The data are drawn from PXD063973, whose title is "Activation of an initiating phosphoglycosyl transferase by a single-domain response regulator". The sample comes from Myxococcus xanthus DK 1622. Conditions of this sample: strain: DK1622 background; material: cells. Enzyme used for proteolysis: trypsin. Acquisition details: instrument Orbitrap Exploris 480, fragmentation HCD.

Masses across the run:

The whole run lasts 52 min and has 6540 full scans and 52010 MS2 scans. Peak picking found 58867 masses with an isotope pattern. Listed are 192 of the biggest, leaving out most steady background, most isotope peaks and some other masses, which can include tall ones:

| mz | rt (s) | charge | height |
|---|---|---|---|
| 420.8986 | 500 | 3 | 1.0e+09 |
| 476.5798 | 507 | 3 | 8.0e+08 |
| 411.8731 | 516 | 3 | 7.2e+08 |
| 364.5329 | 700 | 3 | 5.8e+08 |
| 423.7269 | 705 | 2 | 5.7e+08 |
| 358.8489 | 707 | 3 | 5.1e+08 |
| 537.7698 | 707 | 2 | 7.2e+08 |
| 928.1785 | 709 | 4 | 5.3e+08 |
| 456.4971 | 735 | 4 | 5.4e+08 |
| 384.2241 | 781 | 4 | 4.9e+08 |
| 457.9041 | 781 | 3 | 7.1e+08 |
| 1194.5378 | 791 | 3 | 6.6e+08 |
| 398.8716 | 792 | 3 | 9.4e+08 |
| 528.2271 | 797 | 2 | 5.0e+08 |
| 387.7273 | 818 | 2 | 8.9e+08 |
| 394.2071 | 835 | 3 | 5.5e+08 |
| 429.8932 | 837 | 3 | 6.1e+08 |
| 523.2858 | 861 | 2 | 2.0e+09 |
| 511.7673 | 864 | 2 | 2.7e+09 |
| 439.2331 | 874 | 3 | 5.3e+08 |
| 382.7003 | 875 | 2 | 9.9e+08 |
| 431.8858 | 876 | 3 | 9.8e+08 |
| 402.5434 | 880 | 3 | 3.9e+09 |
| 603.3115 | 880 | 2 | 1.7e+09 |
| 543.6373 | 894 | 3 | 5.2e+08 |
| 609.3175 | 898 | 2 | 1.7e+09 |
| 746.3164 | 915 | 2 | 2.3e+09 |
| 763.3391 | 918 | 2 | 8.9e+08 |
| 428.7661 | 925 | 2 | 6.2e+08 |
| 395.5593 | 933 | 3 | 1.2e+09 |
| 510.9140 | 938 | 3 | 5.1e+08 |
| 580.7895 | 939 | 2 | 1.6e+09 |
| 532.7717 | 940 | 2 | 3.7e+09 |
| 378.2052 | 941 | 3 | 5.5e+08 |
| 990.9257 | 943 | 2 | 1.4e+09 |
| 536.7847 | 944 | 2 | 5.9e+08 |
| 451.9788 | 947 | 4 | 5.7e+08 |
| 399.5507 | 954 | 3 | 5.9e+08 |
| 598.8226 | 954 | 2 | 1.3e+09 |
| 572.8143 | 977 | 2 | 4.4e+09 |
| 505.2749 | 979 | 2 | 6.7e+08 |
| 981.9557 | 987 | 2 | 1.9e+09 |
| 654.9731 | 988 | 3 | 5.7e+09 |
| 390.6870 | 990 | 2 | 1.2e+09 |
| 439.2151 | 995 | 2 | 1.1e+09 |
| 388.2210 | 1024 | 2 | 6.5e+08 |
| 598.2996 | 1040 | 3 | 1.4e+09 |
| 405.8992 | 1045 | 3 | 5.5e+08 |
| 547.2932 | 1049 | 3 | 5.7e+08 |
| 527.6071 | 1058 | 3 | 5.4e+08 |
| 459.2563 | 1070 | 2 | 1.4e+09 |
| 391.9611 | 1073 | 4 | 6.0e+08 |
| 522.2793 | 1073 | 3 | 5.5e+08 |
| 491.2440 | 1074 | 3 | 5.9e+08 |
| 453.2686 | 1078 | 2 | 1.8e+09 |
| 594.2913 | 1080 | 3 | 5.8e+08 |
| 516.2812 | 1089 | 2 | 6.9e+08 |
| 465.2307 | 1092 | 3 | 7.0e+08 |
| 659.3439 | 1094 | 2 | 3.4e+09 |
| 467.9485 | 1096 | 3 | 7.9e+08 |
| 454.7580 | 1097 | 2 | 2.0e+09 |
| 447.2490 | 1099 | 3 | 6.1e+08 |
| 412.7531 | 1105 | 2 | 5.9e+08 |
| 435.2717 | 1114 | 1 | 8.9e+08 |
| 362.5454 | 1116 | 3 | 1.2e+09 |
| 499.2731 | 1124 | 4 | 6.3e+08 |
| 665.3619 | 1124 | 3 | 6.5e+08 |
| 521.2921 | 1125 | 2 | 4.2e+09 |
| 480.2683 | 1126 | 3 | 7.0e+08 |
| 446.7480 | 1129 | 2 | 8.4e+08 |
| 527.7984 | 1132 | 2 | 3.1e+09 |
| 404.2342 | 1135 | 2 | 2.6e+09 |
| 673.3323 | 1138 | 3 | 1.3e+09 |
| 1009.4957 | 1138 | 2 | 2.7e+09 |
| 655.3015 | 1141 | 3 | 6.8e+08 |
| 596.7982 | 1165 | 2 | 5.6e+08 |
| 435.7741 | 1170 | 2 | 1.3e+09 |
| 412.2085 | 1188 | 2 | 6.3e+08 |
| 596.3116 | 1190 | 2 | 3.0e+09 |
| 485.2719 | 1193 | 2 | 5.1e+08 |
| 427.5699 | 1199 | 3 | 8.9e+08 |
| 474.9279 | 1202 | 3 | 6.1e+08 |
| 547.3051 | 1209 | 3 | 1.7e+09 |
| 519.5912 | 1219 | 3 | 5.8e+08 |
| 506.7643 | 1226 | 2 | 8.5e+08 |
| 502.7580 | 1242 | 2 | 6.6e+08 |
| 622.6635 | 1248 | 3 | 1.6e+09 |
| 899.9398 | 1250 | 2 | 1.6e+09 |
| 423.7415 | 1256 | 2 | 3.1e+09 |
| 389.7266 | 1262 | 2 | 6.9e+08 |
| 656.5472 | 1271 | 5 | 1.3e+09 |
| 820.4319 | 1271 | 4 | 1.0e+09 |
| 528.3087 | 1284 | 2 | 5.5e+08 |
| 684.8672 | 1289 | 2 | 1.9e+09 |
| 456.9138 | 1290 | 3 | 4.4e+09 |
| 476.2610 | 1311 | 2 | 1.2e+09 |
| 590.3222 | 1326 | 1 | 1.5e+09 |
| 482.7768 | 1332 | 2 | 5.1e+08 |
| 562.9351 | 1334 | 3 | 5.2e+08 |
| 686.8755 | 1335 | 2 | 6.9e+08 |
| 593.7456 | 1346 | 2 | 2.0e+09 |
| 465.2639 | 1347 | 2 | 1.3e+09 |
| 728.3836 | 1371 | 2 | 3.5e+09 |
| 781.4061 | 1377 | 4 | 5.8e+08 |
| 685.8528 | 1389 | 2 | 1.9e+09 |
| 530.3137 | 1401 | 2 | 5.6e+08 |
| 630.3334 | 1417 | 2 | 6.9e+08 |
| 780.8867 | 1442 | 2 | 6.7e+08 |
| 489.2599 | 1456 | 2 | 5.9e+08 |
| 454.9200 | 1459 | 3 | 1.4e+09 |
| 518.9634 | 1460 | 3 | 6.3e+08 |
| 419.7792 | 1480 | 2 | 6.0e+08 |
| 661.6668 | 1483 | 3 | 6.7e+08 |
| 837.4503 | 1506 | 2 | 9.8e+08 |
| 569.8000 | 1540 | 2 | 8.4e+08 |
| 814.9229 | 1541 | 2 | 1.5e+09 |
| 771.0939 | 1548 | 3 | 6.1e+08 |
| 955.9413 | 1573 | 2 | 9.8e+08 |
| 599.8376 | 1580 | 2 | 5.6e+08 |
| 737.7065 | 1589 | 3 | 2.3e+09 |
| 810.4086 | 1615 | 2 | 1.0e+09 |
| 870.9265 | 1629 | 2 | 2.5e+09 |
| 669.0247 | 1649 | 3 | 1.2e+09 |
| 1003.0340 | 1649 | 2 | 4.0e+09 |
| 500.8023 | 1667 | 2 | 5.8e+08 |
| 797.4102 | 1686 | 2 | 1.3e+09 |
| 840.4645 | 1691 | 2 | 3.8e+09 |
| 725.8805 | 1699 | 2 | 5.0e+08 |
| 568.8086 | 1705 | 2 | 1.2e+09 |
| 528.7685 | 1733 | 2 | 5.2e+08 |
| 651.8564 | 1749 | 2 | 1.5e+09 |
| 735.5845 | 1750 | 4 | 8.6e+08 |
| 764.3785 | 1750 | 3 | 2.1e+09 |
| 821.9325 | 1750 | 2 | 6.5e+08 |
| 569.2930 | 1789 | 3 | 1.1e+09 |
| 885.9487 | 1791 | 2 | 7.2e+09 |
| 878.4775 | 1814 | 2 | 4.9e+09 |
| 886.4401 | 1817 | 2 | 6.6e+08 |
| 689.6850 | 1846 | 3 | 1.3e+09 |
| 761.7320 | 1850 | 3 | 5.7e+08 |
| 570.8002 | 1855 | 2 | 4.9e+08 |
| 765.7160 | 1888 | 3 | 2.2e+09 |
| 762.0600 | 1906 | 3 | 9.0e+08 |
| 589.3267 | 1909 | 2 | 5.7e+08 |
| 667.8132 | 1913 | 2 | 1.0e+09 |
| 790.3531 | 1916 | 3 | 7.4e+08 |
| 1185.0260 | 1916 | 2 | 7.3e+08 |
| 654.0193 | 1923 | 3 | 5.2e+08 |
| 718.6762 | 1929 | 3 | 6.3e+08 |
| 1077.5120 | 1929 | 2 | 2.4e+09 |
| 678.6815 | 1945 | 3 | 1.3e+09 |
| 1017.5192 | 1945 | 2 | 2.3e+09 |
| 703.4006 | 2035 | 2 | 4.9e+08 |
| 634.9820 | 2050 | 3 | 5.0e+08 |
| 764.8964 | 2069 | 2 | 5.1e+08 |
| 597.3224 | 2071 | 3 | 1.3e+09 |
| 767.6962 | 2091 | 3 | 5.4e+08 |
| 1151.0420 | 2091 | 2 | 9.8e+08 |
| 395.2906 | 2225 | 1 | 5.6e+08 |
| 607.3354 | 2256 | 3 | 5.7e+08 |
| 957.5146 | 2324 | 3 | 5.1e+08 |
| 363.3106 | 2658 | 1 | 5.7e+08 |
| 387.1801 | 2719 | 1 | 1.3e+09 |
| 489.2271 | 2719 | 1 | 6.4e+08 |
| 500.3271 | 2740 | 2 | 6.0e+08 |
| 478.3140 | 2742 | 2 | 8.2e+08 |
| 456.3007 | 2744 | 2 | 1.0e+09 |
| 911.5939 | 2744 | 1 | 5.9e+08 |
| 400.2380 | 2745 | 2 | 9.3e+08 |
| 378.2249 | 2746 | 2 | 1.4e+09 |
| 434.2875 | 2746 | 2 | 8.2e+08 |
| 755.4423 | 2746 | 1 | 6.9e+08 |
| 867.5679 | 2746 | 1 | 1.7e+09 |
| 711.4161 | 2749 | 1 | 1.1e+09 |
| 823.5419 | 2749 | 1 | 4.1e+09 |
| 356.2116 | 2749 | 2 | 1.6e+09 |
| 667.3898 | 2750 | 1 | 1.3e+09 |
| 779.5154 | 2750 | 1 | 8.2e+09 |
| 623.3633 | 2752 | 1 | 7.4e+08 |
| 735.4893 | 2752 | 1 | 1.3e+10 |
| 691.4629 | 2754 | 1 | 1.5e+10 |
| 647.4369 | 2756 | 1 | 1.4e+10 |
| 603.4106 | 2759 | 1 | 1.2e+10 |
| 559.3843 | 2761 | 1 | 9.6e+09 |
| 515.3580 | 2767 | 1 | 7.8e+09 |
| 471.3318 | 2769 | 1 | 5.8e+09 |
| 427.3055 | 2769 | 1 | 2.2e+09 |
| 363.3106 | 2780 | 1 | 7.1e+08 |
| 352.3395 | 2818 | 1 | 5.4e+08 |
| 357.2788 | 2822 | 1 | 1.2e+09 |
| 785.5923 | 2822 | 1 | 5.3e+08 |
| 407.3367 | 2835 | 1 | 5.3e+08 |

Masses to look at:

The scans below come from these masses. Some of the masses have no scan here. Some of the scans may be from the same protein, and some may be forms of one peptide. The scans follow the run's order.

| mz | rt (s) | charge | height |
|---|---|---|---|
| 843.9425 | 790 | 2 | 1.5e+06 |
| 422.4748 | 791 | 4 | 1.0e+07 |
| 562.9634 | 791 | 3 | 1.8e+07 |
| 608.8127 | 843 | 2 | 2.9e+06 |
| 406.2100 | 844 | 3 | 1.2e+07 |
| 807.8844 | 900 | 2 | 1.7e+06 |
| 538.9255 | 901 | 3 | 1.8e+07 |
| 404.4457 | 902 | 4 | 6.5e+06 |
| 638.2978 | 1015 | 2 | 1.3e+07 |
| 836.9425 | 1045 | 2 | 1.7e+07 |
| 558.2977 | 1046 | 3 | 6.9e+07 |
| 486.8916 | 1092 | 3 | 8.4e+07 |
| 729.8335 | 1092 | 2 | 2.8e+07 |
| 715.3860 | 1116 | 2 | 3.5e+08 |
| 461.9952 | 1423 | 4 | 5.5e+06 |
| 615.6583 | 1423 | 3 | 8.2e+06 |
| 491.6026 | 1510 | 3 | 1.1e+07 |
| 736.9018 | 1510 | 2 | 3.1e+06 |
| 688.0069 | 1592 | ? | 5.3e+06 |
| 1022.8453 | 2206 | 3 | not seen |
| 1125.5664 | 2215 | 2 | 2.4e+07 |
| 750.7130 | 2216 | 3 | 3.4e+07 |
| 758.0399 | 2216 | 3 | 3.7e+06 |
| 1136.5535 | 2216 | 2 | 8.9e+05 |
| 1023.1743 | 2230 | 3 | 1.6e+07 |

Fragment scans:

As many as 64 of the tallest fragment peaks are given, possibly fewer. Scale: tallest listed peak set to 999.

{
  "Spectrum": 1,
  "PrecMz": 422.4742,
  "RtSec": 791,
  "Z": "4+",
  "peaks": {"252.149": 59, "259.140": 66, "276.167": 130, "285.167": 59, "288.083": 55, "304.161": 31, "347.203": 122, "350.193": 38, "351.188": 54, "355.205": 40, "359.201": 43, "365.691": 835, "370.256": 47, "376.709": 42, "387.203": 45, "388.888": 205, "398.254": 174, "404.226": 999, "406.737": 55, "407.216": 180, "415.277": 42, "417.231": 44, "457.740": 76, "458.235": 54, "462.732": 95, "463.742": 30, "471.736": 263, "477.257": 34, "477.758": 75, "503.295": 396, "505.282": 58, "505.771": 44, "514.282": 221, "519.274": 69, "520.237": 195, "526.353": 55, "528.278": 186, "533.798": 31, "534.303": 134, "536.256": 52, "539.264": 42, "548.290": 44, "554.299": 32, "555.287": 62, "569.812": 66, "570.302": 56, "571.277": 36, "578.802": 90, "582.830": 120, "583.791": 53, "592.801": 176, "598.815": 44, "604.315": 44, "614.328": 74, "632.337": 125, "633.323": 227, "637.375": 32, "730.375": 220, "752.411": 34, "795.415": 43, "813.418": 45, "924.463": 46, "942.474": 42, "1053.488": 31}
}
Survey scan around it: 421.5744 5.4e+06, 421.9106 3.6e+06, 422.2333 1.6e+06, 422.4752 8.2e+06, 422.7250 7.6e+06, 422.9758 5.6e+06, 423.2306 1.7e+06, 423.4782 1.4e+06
Hits:
1) RQLKDGDELEVGATR, very strong
From: FHA domain protein (MXAN_2464, Q1D9I9)
Peak annotations:
* 252.149 = y5++
* 259.140 = y2-NH3
* 276.167 = y2
* 285.167 = b2
* 288.083 = internal DGD
* 347.203 = y3
* 370.256 = a3
* 387.203 = y4-NH3
* 398.254 = b3
* 404.226 = y4
* 407.216 = b7++
* 462.732 = b8-H2O++
* 471.736 = b8++
* 503.295 = y5
* 519.274 = b9-H2O++
* 526.353 = b4
* 528.278 = b9++
* 583.791 = b10-H2O++
* 592.801 = b10++
* 614.328 = y6-H2O
* 632.337 = y6
* 633.323 = b11-H2O++
* 795.415 = b7-H2O
* 813.418 = b7
* 924.463 = b8-H2O
* 942.474 = b8

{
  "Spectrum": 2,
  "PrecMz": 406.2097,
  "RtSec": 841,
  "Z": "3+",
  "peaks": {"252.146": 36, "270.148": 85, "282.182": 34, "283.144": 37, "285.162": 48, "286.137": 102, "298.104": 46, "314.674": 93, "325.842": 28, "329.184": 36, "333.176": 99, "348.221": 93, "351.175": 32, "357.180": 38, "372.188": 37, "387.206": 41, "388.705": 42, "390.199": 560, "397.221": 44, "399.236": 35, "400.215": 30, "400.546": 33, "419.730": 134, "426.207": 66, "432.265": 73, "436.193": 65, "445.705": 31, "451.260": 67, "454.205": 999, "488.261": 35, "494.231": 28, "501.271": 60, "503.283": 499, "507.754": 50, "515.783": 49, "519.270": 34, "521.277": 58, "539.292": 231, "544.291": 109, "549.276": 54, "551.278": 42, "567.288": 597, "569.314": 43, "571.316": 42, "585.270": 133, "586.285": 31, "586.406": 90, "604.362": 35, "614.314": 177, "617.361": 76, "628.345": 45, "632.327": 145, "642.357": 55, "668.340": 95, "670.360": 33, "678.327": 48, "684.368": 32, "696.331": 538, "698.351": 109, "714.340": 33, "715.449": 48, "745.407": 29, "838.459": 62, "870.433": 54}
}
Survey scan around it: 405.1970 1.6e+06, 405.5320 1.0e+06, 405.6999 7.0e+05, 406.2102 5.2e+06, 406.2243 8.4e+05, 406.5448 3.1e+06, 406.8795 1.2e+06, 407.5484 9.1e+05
Hits:
1) EGERIELGDAK, very strong
From: FHA domain protein (MXAN_2464, Q1D9I9)
Peak annotations:
* 252.146 = y5++
* 286.137 = internal LGD
* 298.104 = b3-H2O
* 333.176 = y3
* 357.180 = internal LGDA
* 372.188 = y4-H2O
* 390.199 = y4
* 399.236 = internal ERI
* 400.215 = precursor-H2O+++
* 400.546 = precursor-H2O+++ 13C
* 451.260 = y8++
* 454.205 = b4-H2O
* 503.283 = y5
* 515.783 = y9++
* 544.291 = y10++
* 567.288 = b5-H2O
* 614.314 = y6-H2O
* 632.327 = y6
* 696.331 = b6-H2O
* 714.340 = b6
* 745.407 = y7

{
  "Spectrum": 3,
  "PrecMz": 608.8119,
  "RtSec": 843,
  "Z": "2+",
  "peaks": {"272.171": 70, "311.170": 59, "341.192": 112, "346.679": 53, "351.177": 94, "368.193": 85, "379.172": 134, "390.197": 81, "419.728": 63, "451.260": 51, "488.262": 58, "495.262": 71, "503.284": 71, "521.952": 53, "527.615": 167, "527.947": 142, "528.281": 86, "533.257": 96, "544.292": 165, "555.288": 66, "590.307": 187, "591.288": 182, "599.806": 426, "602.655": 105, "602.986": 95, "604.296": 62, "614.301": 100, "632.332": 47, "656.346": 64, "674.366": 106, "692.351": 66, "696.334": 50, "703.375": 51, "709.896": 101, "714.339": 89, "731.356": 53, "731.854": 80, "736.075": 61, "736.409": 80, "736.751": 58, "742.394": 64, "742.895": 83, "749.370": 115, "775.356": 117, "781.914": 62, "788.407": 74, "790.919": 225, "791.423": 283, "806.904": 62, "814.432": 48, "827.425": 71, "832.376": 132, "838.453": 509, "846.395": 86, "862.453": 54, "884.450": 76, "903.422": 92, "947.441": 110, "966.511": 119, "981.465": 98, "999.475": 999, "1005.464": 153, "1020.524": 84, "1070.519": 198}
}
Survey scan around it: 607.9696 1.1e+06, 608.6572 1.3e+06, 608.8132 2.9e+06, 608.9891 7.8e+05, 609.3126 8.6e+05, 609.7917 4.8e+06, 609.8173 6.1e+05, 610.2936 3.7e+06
The same neutral mass as scan 2, at another charge and at about the same time. Shared peaks include scan 2's b6, y4, y5, y6, y8++ and y10++.
Hits:
1) EGERIELGDAK, very strong
From: FHA domain protein (MXAN_2464, Q1D9I9)
Peak annotations:
* 390.197 = y4
* 451.260 = y8++
* 503.284 = y5
* 528.281 = internal ERIE
* 544.292 = y10++
* 599.806 = precursor-H2O++
* 632.332 = y6
* 696.334 = b6-H2O
* 714.339 = b6
* 827.425 = b7
* 884.450 = b8
* 981.465 = b9-H2O
* 999.475 = b9
* 1070.519 = b10

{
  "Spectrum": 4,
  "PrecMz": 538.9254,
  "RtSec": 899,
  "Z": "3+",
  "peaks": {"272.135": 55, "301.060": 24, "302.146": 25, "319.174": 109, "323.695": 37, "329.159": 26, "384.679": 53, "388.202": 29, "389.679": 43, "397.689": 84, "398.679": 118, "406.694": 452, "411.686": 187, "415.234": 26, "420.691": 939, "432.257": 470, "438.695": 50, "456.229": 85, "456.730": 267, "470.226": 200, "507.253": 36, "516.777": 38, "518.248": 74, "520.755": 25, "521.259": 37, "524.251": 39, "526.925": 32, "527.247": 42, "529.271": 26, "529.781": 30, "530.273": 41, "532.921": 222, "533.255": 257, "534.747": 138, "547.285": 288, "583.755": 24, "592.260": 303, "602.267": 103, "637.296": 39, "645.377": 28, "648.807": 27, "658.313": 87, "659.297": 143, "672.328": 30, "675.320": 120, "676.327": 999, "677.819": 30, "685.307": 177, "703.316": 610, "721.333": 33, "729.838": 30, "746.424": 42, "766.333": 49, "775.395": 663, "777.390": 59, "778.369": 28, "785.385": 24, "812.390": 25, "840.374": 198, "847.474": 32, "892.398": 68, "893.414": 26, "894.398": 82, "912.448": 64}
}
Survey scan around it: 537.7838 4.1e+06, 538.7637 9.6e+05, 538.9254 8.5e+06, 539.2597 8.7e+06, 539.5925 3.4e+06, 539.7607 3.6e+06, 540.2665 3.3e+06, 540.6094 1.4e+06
Hits:
1) RDWSGTHVEDLGSR, very strong
From: FHA domain protein (MXAN_2464, Q1D9I9)
Peak annotations:
* 272.135 = b2
* 302.146 = y3-NH3
* 319.174 = y3
* 388.202 = y7++
* 411.686 = b7-H2O++
* 415.234 = y4-NH3
* 420.691 = b7++
* 432.257 = y4
* 456.730 = y8++
* 470.226 = b8++
* 507.253 = y9++
* 527.247 = y10-NH3++
* 529.271 = y5-H2O
* 532.921 = precursor-H2O+++
* 533.255 = precursor-NH3+++
* 534.747 = b9++
* 547.285 = y5
* 592.260 = b10++
* 602.267 = b5
* 648.807 = b11++
* 658.313 = y6-H2O
* 659.297 = y6-NH3
* 672.328 = y12++
* 675.320 = a6
* 676.327 = y6
* 685.307 = b6-H2O
* 703.316 = b6
* 729.838 = y13++
* 775.395 = y7
* 840.374 = b7
* 912.448 = y8

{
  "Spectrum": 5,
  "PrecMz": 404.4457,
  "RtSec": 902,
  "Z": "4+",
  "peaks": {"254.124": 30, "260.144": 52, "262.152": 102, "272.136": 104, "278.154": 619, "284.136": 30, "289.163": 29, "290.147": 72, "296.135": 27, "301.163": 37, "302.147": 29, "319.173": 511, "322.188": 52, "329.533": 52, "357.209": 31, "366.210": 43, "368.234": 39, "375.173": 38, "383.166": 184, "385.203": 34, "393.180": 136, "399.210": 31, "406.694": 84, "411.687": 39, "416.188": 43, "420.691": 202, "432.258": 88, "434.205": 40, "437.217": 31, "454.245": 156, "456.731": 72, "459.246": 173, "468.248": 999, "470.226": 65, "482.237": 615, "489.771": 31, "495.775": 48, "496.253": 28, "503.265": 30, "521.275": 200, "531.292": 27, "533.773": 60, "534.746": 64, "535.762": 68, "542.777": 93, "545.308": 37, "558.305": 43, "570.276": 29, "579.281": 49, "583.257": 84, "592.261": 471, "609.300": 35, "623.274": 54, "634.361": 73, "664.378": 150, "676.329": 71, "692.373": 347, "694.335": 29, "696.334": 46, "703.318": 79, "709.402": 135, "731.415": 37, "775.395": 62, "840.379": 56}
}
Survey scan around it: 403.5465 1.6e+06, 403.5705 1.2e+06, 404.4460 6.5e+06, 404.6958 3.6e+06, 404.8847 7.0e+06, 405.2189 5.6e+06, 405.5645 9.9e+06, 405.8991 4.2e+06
Same neutral mass as scan 4, at another charge and at about the same time. Shared peaks include that scan's b8++, b9++, b10++, y3, y4, y6, y7 and y8++.
Hits:
1) RDWSGTHVEDLGSR, very strong
From: FHA domain protein (MXAN_2464, Q1D9I9)
Peak annotations:
* 254.124 = b2-H2O
* 262.152 = y2
* 272.136 = b2
* 296.135 = internal GTH
* 301.163 = y3-H2O
* 302.147 = y3-NH3
* 319.173 = y3
* 383.166 = internal SGTH
* 411.687 = b7-H2O++
* 420.691 = b7++
* 432.258 = y4
* 456.731 = y8++
* 470.226 = b8++
* 534.746 = b9++
* 535.762 = y10++
* 570.276 = y11-H2O++
* 579.281 = y11++
* 583.257 = b10-H2O++
* 592.261 = b10++
* 676.329 = y6
* 703.318 = b6
* 775.395 = y7
* 840.379 = b7

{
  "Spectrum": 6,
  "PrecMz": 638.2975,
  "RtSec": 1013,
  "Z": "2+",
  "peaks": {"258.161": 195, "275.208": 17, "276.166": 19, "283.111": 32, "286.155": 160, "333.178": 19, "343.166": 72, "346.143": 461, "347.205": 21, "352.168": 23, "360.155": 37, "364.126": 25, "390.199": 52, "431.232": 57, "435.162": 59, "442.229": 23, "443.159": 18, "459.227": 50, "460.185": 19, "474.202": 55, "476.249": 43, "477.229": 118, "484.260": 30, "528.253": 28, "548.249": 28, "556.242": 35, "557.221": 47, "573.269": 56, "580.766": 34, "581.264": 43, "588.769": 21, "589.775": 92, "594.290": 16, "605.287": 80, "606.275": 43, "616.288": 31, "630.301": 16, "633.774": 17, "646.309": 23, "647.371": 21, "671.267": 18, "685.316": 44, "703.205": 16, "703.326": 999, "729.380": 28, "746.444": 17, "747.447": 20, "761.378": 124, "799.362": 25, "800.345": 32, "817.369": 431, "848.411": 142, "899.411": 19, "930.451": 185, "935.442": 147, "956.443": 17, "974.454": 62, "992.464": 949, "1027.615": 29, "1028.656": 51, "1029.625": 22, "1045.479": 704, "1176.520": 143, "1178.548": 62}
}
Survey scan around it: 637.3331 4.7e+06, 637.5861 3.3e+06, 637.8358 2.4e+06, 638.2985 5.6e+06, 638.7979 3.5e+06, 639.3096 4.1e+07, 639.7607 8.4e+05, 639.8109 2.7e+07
Hits:
1) VMDLNPESGGEK, very strong
From: FHA domain protein (MXAN_2464, Q1D9I9)
Peak annotations:
* 333.178 = y3
* 343.166 = y7-H2O++
* 346.143 = b3
* 352.168 = y7++
* 390.199 = y4
* 431.232 = a4
* 459.227 = b4
* 474.202 = internal MDLN
* 477.229 = y5
* 556.242 = b5-NH3
* 557.221 = internal PESGGE
* 573.269 = b5
* 588.769 = y11++
* 606.275 = y6
* 685.316 = y7-H2O
* 703.326 = y7
* 799.362 = b7
* 800.345 = y8-NH3
* 817.369 = y8
* 930.451 = y9
* 1045.479 = y10
* 1176.520 = y11

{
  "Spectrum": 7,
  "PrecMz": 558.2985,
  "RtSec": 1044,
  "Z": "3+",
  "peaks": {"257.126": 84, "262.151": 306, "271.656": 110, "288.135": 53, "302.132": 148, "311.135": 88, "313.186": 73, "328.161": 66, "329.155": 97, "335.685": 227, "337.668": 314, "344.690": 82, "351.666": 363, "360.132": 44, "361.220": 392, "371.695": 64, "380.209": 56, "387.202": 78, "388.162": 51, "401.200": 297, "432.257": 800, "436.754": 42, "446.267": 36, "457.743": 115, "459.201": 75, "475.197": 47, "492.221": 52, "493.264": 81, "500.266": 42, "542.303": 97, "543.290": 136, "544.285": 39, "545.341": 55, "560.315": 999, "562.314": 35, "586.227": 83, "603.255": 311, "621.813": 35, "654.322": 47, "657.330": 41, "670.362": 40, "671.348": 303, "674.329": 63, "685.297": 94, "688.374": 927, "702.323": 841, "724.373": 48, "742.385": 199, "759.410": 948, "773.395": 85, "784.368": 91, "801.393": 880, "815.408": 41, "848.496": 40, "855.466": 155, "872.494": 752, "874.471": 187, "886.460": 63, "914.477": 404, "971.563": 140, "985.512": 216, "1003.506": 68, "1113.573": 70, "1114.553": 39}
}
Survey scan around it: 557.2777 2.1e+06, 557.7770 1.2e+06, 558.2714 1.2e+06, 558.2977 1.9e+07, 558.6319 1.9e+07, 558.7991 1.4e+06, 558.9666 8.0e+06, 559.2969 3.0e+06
Hits:
1) DKAC(+57.02)QVVLAQQAVSR, very strong
From: FHA domain protein (MXAN_2464, Q1D9I9)
Peak annotations:
* 257.126 = internal QQ
* 262.151 = y2
* 271.656 = y5-H2O++
* 302.132 = b5++
* 313.186 = internal LAQ
* 328.161 = internal AQQ
* 335.685 = y6-H2O++
* 344.690 = y6++
* 351.666 = b6++
* 360.132 = internal AC(+57.02)Q
* 361.220 = y3
* 371.695 = y7-NH3++
* 380.209 = y7++
* 388.162 = internal C(+57.02)QV
* 401.200 = b7++
* 432.257 = y4
* 436.754 = y8++
* 457.743 = b8++
* 459.201 = internal AC(+57.02)QV
* 475.197 = b4
* 493.264 = b9++
* 542.303 = y5-H2O
* 543.290 = y5-NH3
* 560.315 = y5
* 586.227 = b5-NH3
* 603.255 = b5
* 670.362 = y6-H2O
* 671.348 = y6-NH3
* 674.329 = a6
* 685.297 = b6-NH3
* 688.374 = y6
* 702.323 = b6
* 742.385 = y7-NH3
* 759.410 = y7
* 773.395 = a7
* 784.368 = b7-NH3
* 801.393 = b7
* 855.466 = y8-NH3
* 872.494 = y8
* 914.477 = b8
* 971.563 = y9
* 985.512 = b9
* 1113.573 = b10

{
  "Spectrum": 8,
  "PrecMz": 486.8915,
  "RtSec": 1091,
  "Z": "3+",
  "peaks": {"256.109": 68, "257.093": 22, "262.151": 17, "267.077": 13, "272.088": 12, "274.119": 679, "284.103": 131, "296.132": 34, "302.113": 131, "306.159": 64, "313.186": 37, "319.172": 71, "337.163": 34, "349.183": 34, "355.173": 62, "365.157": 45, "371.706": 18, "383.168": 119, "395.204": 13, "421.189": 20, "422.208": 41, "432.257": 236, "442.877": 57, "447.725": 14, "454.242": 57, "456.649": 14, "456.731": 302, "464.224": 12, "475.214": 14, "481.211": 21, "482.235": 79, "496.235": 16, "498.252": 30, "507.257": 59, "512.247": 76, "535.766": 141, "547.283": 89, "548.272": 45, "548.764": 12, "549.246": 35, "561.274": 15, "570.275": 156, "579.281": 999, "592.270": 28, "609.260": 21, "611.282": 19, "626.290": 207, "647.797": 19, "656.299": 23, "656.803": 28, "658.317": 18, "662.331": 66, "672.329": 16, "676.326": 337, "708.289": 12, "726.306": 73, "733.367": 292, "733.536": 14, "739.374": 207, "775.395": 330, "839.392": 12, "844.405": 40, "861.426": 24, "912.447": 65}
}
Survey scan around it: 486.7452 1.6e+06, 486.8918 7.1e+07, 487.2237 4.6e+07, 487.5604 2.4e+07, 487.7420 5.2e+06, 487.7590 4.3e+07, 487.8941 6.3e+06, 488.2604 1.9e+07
Relative to scan 5, this peptide measures about 156.10 Da lighter. Shared peaks include scan 5's y2, y3, y4, y6, y7, y8++, y10++ and y11++.
Hits:
1) DWSGTHVEDLGSR, very strong
From: FHA domain protein (MXAN_2464, Q1D9I9)
Peak annotations:
* 262.151 = y2
* 274.119 = a2
* 284.103 = b2-H2O
* 302.113 = b2
* 319.172 = y3
* 383.168 = b7-H2O++
* 395.204 = internal GTHV
* 432.257 = y4
* 447.725 = y8-H2O++
* 456.731 = y8++
* 481.211 = precursor-NH3+++
* 498.252 = y9-H2O++
* 507.257 = y9++
* 535.766 = y10++
* 547.283 = y5
* 570.275 = y11-H2O++
* 579.281 = y11++
* 658.317 = y6-H2O
* 672.329 = y12++
* 676.326 = y6
* 775.395 = y7
* 912.447 = y8
Likely interfering peptide: LQALQDMR, 2+, precursor 487.76. Ions: y2 306.159, b3 313.186, y3 421.189, y4 549.246, y5 662.331, y6 733.367, y7 861.426

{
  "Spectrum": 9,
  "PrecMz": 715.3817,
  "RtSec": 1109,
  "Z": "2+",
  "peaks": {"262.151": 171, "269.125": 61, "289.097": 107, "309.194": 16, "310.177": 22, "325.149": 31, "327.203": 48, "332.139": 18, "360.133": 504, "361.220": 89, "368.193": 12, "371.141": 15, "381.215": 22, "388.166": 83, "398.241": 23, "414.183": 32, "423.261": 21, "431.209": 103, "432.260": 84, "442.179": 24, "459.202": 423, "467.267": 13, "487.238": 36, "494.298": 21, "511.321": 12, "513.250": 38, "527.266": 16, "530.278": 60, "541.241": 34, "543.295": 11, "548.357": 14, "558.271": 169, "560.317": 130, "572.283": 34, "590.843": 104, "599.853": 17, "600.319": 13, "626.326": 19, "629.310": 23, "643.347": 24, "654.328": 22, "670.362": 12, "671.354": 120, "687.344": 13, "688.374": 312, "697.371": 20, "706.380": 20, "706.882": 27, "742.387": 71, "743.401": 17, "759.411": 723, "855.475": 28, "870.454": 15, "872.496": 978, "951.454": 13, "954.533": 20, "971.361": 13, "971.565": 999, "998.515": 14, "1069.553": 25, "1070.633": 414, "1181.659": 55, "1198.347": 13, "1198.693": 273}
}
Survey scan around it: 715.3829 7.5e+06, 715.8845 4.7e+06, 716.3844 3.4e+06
Compared with scan 7, the neutral mass is about 243.12 Da lighter. Recurring here: that scan's y2, y3, y4, y5, y6, y7, y8 and y9. Moved by the same mass: scan 7's b5 to 360.133 (b3 here), b6 to 459.202 (b4 here), b7 to 558.271 (b5 here), b8 to 671.354 (b6 here), b9 to 742.387 (b7 here).
Hits:
1) AC(+57.02)QVVLAQQAVSR, very strong
From: FHA domain protein (MXAN_2464, Q1D9I9)
Peak annotations:
* 262.151 = y2
* 289.097 = internal C(+57.02)Q
* 327.203 = internal QVV
* 332.139 = a3
* 360.133 = b3
* 361.220 = y3
* 388.166 = internal C(+57.02)QV
* 431.209 = a4
* 432.260 = y4
* 442.179 = b4-NH3
* 459.202 = b4
* 530.278 = a5
* 541.241 = b5-NH3
* 558.271 = b5
* 560.317 = y5
* 590.843 = y11-H2O++
* 599.853 = y11++
* 654.328 = b6-NH3
* 670.362 = y6-H2O
* 671.354 = b6
* 688.374 = y6
* 706.380 = precursor-H2O++
* 706.882 = precursor-H2O++ 13C
* 742.387 = b7
* 759.411 = y7
* 855.475 = y8-NH3
* 870.454 = b8
* 872.496 = y8
* 954.533 = y9-NH3
* 971.565 = y9
* 998.515 = b9
* 1069.553 = b10
* 1070.633 = y10
* 1181.659 = y11-NH3
* 1198.693 = y11

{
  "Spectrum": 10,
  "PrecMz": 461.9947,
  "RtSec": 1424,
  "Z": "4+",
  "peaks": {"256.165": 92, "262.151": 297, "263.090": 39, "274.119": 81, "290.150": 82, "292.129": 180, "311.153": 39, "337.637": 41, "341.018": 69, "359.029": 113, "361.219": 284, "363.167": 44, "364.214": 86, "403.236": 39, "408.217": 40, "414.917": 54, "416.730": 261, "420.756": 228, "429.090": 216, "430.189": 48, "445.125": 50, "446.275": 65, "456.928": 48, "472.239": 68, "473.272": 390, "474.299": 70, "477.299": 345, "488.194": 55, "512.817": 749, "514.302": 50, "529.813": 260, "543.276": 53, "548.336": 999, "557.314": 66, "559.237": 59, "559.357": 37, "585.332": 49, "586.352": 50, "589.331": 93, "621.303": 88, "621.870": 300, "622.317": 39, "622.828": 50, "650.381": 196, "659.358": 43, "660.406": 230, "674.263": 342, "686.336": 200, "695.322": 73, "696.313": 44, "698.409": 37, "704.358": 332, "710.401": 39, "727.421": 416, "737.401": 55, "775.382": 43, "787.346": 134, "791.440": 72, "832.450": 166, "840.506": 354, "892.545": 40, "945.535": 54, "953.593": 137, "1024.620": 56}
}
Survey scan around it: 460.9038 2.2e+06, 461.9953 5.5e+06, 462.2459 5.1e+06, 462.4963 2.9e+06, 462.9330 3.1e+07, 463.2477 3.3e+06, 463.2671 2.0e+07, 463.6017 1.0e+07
Hits:
1) DEKDADIILKDDLVSR, very strong
From: FHA domain protein (MXAN_2464, Q1D9I9)
Peak annotations:
* 262.151 = y2
* 337.637 = b6++
* 361.219 = y3
* 408.217 = y7-NH3++
* 416.730 = y7++
* 472.239 = internal LKDD
* 473.272 = y8++
* 474.299 = y4
* 488.194 = b4
* 529.813 = y9++
* 559.237 = b5
* 586.352 = y10++
* 589.331 = y5
* 674.263 = b6
* 686.336 = b12++
* 704.358 = y6
* 787.346 = b7
* 832.450 = y7
* 945.535 = y8
Likely interfering peptide: SGFAALIGRPNVGK, 3+, precursor 462.93. Ions: b3 292.129, b4 363.167, y5 514.302, y7 727.421, y8 840.506, y9 953.593, y10 1024.620

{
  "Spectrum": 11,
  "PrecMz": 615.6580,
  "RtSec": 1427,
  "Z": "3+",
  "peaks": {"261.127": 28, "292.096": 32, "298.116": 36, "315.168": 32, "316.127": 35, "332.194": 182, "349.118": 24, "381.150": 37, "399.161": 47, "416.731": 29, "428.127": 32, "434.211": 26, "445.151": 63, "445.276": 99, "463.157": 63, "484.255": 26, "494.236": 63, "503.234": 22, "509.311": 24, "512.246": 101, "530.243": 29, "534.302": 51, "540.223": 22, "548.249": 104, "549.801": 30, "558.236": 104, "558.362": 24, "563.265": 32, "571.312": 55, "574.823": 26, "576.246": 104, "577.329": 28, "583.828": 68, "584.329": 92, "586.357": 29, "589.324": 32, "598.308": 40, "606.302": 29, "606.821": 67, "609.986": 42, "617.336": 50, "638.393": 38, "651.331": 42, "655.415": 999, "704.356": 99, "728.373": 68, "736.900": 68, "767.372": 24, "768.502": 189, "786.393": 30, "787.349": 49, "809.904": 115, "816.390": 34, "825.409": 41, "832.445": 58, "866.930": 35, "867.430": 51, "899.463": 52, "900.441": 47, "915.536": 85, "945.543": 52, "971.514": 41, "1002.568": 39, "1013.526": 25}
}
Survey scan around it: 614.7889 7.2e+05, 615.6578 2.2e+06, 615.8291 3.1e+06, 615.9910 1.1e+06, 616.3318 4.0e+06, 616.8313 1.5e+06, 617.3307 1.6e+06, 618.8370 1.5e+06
Same neutral mass as scan 10, in a different charge state and at about the same time. The peaks in common include that scan's b7, y5, y6, y7, y7++, y8 and y10++.
Hits:
1) DEKDADIILKDDLVSR, strong
From: FHA domain protein (MXAN_2464, Q1D9I9)
Peak annotations:
* 416.731 = y7++
* 534.302 = y14+++
* 571.312 = b10++
* 586.357 = y10++
* 589.324 = y5
* 609.986 = precursor-NH3+++
* 704.356 = y6
* 736.900 = y13++
* 787.349 = b7
* 832.445 = y7
* 900.441 = b8
* 945.543 = y8
* 1013.526 = b9

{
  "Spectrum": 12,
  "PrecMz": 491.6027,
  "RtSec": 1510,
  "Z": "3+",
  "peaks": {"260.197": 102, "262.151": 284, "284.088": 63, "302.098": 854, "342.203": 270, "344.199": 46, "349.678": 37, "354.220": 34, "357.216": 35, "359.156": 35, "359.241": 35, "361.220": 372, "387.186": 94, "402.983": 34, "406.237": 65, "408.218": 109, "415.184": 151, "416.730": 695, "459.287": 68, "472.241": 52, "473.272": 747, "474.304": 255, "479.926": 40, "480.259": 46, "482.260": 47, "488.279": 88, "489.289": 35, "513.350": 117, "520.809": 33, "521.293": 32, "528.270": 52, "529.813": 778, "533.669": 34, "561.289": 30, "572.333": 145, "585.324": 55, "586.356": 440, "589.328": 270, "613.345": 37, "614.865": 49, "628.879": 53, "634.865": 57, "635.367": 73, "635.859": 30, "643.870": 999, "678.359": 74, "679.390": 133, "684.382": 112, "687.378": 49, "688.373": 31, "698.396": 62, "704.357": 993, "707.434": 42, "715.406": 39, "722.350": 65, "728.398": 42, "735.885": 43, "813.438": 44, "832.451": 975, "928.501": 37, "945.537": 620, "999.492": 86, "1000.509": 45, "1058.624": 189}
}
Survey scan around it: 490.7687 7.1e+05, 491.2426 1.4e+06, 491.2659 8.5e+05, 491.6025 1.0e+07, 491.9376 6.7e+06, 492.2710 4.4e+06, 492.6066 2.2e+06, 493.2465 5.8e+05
Relative to scan 10, the neutral mass is about 372.16 Da lighter. The peaks in common include that scan's y5, y6, y7, y7++, y8, y8++, y9++ and y10++. Moved by the same mass: that scan's b6 to 302.098 (b3 here), b7 to 415.184 (b4 here).
Hits:
1) DADIILKDDLVSR, very strong
From: FHA domain protein (MXAN_2464, Q1D9I9)
Peak annotations:
* 262.151 = y2
* 284.088 = b3-H2O
* 302.098 = b3
* 342.203 = internal DII
* 357.216 = internal LKD
* 359.156 = internal KDD
* 361.220 = y3
* 387.186 = a4
* 408.218 = y7-NH3++
* 415.184 = b4
* 416.730 = y7++
* 472.241 = internal LKDD
* 473.272 = y8++
* 474.304 = y4
* 520.809 = y9-H2O++
* 528.270 = b5
* 529.813 = y9++
* 586.356 = y10++
* 589.328 = y5
* 634.865 = y11-H2O++
* 635.367 = y11-H2O++ 13C
* 643.870 = y11++
* 679.390 = y12++
* 704.357 = y6
* 832.451 = y7
* 945.537 = y8
* 999.492 = b9
* 1058.624 = y9

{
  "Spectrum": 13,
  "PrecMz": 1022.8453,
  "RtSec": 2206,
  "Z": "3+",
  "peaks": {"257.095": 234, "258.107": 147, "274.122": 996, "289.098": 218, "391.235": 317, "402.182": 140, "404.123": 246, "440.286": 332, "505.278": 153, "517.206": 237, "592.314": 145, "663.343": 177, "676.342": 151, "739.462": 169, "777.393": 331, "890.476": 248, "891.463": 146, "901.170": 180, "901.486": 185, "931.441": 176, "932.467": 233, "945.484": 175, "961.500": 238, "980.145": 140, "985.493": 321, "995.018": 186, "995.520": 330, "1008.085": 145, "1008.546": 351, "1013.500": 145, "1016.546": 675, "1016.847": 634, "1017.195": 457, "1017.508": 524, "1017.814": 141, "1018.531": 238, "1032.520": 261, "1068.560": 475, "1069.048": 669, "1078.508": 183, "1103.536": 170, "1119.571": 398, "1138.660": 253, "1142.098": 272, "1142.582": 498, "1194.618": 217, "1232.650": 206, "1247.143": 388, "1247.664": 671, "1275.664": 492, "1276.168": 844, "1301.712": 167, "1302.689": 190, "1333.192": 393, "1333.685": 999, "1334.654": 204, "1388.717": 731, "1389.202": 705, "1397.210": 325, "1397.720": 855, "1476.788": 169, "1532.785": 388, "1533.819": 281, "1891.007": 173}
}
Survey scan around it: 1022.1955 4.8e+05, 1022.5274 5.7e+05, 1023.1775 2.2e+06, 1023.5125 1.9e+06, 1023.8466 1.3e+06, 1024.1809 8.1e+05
Hits:
1) IC(+57.02)QDGPLFFVEDLGSSYGTQINGKPVPK, strong
From: FHA domain protein (MXAN_2464, Q1D9I9)
Peak annotations:
* 274.122 = b2
* 402.182 = b3
* 404.123 = internal C(+57.02)QD
* 440.286 = y4
* 505.278 = internal PLFF
* 517.206 = b4
* 931.441 = b8
* 945.484 = y18++
* 995.018 = y19++
* 995.520 = y19++ 13C
* 1016.847 = precursor-H2O+++
* 1068.560 = y20++
* 1078.508 = b9
* 1138.660 = y11
* 1142.098 = y21++
* 1247.143 = y23++
* 1275.664 = y24++
* 1276.168 = y24++ 13C
* 1301.712 = y12
* 1333.192 = y25++
* 1333.685 = y25++ 13C
* 1388.717 = y26-NH3++
* 1397.210 = y26++
* 1397.720 = y26++ 13C
* 1532.785 = y15

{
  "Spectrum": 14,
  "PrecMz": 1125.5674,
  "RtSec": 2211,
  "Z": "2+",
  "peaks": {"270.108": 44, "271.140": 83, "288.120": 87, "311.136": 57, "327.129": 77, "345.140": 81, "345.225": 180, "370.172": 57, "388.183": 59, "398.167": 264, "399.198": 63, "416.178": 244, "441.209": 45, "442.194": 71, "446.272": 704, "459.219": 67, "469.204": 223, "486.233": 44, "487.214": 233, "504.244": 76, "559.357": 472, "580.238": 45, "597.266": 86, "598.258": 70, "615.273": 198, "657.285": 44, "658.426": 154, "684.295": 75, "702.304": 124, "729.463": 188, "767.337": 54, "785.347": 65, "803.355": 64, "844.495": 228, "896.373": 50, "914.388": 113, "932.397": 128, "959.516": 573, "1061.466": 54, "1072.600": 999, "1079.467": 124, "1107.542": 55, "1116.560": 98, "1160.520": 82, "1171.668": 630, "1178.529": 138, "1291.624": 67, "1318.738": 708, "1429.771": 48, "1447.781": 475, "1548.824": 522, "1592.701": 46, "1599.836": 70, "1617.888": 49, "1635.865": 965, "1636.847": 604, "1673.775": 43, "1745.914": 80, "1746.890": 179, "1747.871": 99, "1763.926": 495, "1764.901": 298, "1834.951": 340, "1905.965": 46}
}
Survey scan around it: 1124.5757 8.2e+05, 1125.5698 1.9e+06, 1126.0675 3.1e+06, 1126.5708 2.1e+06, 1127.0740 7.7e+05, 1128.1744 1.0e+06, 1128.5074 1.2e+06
Hits:
1) SEAGAAQSTEFVLDDAVITLGR, very strong
From: FHA domain protein (MXAN_2464, Q1D9I9)
Peak annotations:
* 270.108 = b3-H2O
* 271.140 = internal AAQ
* 288.120 = b3
* 327.129 = b4-H2O
* 345.140 = b4
* 345.225 = y3
* 388.183 = a5
* 398.167 = b5-H2O
* 416.178 = b5
* 446.272 = y4
* 459.219 = a6
* 469.204 = b6-H2O
* 487.214 = b6
* 559.357 = y5
* 597.266 = b7-H2O
* 615.273 = b7
* 658.426 = y6
* 684.295 = b8-H2O
* 702.304 = b8
* 729.463 = y7
* 785.347 = b9-H2O
* 803.355 = b9
* 844.495 = y8
* 914.388 = b10-H2O
* 932.397 = b10
* 959.516 = y9
* 1061.466 = b11-H2O
* 1072.600 = y10
* 1079.467 = b11
* 1116.560 = precursor-H2O++
* 1160.520 = b12-H2O
* 1171.668 = y11
* 1178.529 = b12
* 1291.624 = b13
* 1318.738 = y12
* 1429.771 = y13-H2O
* 1447.781 = y13
* 1548.824 = y14
* 1592.701 = b16
* 1635.865 = y15
* 1673.775 = b17-H2O
* 1745.914 = y16-H2O
* 1746.890 = y16-NH3
* 1763.926 = y16
* 1834.951 = y17

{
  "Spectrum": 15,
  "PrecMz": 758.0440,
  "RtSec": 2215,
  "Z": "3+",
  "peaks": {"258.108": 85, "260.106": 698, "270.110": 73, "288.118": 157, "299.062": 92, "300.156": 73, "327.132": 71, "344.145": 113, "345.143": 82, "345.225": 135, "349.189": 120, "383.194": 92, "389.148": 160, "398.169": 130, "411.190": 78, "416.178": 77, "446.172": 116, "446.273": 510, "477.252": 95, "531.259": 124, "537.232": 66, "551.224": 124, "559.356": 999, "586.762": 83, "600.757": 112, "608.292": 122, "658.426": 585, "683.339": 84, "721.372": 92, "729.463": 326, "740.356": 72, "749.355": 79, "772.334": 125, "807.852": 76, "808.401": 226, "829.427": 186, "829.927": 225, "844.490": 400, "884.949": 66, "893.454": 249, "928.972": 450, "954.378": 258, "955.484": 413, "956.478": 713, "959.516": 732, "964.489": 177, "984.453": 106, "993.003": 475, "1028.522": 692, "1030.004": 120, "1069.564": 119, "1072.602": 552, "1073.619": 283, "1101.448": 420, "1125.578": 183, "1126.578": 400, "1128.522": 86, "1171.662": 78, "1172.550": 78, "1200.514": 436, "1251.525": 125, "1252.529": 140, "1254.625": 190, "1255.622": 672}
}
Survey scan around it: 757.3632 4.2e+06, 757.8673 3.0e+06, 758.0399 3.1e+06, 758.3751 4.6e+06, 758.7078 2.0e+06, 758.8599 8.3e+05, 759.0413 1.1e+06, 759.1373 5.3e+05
Against scan 14, the neutral mass is about 21.99 Da heavier. Shared peaks include that scan's y4, y5, y6, y7, y8, y9, y10 and y11. Shifted by that mass: that scan's b10 to 954.378, b11 to 1101.448, b12 to 1200.514.
Hits:
1) SEAGAAQSTEFVLDDAVITLGR with a sodium ion in place of a proton (+21.982 Da); the site is not settled, strong
From: FHA domain protein (MXAN_2464, Q1D9I9)
Peak annotations:
* 258.108 = internal EAG
* 270.110 = b3-H2O
* 288.118 = b3
* 327.132 = b4-H2O
* 344.145 = internal LDD
* 345.143 = b4
* 345.225 = y3
* 398.169 = b5-H2O
* 416.178 = b5
* 446.273 = y4
* 559.356 = y5
* 658.426 = y6
* 729.463 = y7
* 829.427 = y15++
* 829.927 = y15++ 13C
* 844.490 = y8
* 884.949 = y16-NH3++
* 893.454 = y16++
* 928.972 = y17++
* 954.378 = b10
* 955.484 = y18-H2O++
* 959.516 = y9
* 964.489 = y18++
* 993.003 = y19++
* 1028.522 = y20++
* 1072.602 = y10
* 1101.448 = b11
* 1171.662 = y11
* 1200.514 = b12

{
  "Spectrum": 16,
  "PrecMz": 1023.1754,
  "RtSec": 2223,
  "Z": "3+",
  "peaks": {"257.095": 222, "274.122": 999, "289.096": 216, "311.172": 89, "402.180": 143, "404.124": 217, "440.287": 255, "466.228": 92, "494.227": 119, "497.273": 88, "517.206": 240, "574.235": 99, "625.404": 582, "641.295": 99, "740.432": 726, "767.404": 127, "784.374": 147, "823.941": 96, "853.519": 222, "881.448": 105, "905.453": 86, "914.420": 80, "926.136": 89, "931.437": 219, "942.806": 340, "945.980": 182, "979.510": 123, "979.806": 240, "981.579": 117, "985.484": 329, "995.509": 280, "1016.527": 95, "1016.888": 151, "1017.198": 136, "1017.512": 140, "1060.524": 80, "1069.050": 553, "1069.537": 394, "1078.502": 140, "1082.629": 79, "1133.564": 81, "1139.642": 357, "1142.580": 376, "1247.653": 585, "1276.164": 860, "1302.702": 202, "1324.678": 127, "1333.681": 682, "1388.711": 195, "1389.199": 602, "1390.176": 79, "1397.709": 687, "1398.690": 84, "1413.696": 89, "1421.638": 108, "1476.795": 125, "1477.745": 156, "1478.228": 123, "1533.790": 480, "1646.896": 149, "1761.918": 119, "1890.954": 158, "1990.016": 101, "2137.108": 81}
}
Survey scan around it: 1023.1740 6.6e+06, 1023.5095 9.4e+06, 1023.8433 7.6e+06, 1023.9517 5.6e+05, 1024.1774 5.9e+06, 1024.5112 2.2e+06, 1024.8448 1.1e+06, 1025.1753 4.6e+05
Relative to scan 13, this peptide measures about 0.99 Da heavier. Shared peaks include that scan's b2, b3, b4, b8, b9 and y4. Shifted by that mass, divided by the ion's charge: that scan's y11 to 1139.642, y12 to 1302.702, y15 to 1533.790, y18++ to 945.980, y19++ to 995.509.
Hits:
1) IC(+57.02)QDGPLFFVEDLGSSYGTQIN(+0.98)GKPVPK, very strong
From: FHA domain protein (MXAN_2464, Q1D9I9)
Peak annotations:
* 274.122 = b2
* 289.096 = internal C(+57.02)Q
* 402.180 = b3
* 404.124 = internal C(+57.02)QD
* 440.287 = y4
* 517.206 = b4
* 574.235 = b5
* 625.404 = y6
* 740.432 = y7
* 767.404 = y15++
* 784.374 = b7
* 823.941 = y16++
* 853.519 = y8
* 881.448 = y17++
* 914.420 = b8-NH3
* 931.437 = b8
* 945.980 = y18++
* 981.579 = y9
* 985.484 = y27+++
* 995.509 = y19++
* 1017.512 = precursor-NH3+++
* 1060.524 = y20-NH3++
* 1069.050 = y20++
* 1078.502 = b9
* 1082.629 = y10
* 1133.564 = y21-H2O++
* 1139.642 = y11
* 1142.580 = y21++
* 1247.653 = y23++
* 1276.164 = y24++
* 1302.702 = y12
* 1324.678 = y25-H2O++
* 1333.681 = y25++
* 1388.711 = y26-H2O++
* 1389.199 = y26-NH3++
* 1397.709 = y26++
* 1421.638 = b12
* 1476.795 = y14
* 1477.745 = y27++
* 1533.790 = y15
* 1646.896 = y16
* 1761.918 = y17
* 1890.954 = y18
* 1990.016 = y19
* 2137.108 = y20

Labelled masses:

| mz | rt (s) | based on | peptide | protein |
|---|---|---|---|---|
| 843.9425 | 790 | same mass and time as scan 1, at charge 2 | RQLKDGDELEVGATR | FHA domain protein (Q1D9I9) |
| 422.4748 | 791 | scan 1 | RQLKDGDELEVGATR | FHA domain protein (Q1D9I9) |
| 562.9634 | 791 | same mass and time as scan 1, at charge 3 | RQLKDGDELEVGATR | FHA domain protein (Q1D9I9) |
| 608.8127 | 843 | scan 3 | EGERIELGDAK | FHA domain protein (Q1D9I9) |
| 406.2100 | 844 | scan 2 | EGERIELGDAK | FHA domain protein (Q1D9I9) |
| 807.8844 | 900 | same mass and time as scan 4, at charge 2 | RDWSGTHVEDLGSR | FHA domain protein (Q1D9I9) |
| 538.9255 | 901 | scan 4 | RDWSGTHVEDLGSR | FHA domain protein (Q1D9I9) |
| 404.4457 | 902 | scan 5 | RDWSGTHVEDLGSR | FHA domain protein (Q1D9I9) |
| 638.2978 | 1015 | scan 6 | VMDLNPESGGEK | FHA domain protein (Q1D9I9) |
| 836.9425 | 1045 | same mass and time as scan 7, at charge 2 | DKAC(+57.02)QVVLAQQAVSR | FHA domain protein (Q1D9I9) |
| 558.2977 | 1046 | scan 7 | DKAC(+57.02)QVVLAQQAVSR | FHA domain protein (Q1D9I9) |
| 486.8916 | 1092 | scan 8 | DWSGTHVEDLGSR | FHA domain protein (Q1D9I9) |
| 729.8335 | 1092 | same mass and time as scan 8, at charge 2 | DWSGTHVEDLGSR | FHA domain protein (Q1D9I9) |
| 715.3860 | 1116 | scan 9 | AC(+57.02)QVVLAQQAVSR | FHA domain protein (Q1D9I9) |
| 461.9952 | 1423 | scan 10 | DEKDADIILKDDLVSR | FHA domain protein (Q1D9I9) |
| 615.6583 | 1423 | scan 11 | DEKDADIILKDDLVSR | FHA domain protein (Q1D9I9) |
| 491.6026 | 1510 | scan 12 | DADIILKDDLVSR | FHA domain protein (Q1D9I9) |
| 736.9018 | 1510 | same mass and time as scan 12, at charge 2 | DADIILKDDLVSR | FHA domain protein (Q1D9I9) |
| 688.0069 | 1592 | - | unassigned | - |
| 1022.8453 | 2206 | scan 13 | IC(+57.02)QDGPLFFVEDLGSSYGTQINGKPVPK | FHA domain protein (Q1D9I9) |
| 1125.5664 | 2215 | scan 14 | SEAGAAQSTEFVLDDAVITLGR | FHA domain protein (Q1D9I9) |
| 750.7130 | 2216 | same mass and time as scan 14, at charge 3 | SEAGAAQSTEFVLDDAVITLGR | FHA domain protein (Q1D9I9) |
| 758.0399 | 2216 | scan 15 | SEAGAAQSTEFVLDDAVITLGR, carrying a sodium ion in place of a proton (+21.982 Da) at an undetermined site | FHA domain protein (Q1D9I9) |
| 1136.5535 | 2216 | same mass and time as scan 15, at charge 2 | SEAGAAQSTEFVLDDAVITLGR + a sodium ion in place of a proton (+21.982 Da) (site open) | FHA domain protein (Q1D9I9) |
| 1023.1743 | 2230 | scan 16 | IC(+57.02)QDGPLFFVEDLGSSYGTQIN(+0.98)GKPVPK | FHA domain protein (Q1D9I9) |

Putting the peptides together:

- Scans 1, 2, 3, 4, 5, 6, 7, 8, 9, 10, 11, 12, 13, 14, 15 and 16: 11 peptides of FHA domain protein (MXAN_2464, Q1D9I9). These scans cover residues 11-47, 52-79, 103-114, 147-157, 164-179, 186-199 and 212-226 of its 356 residues.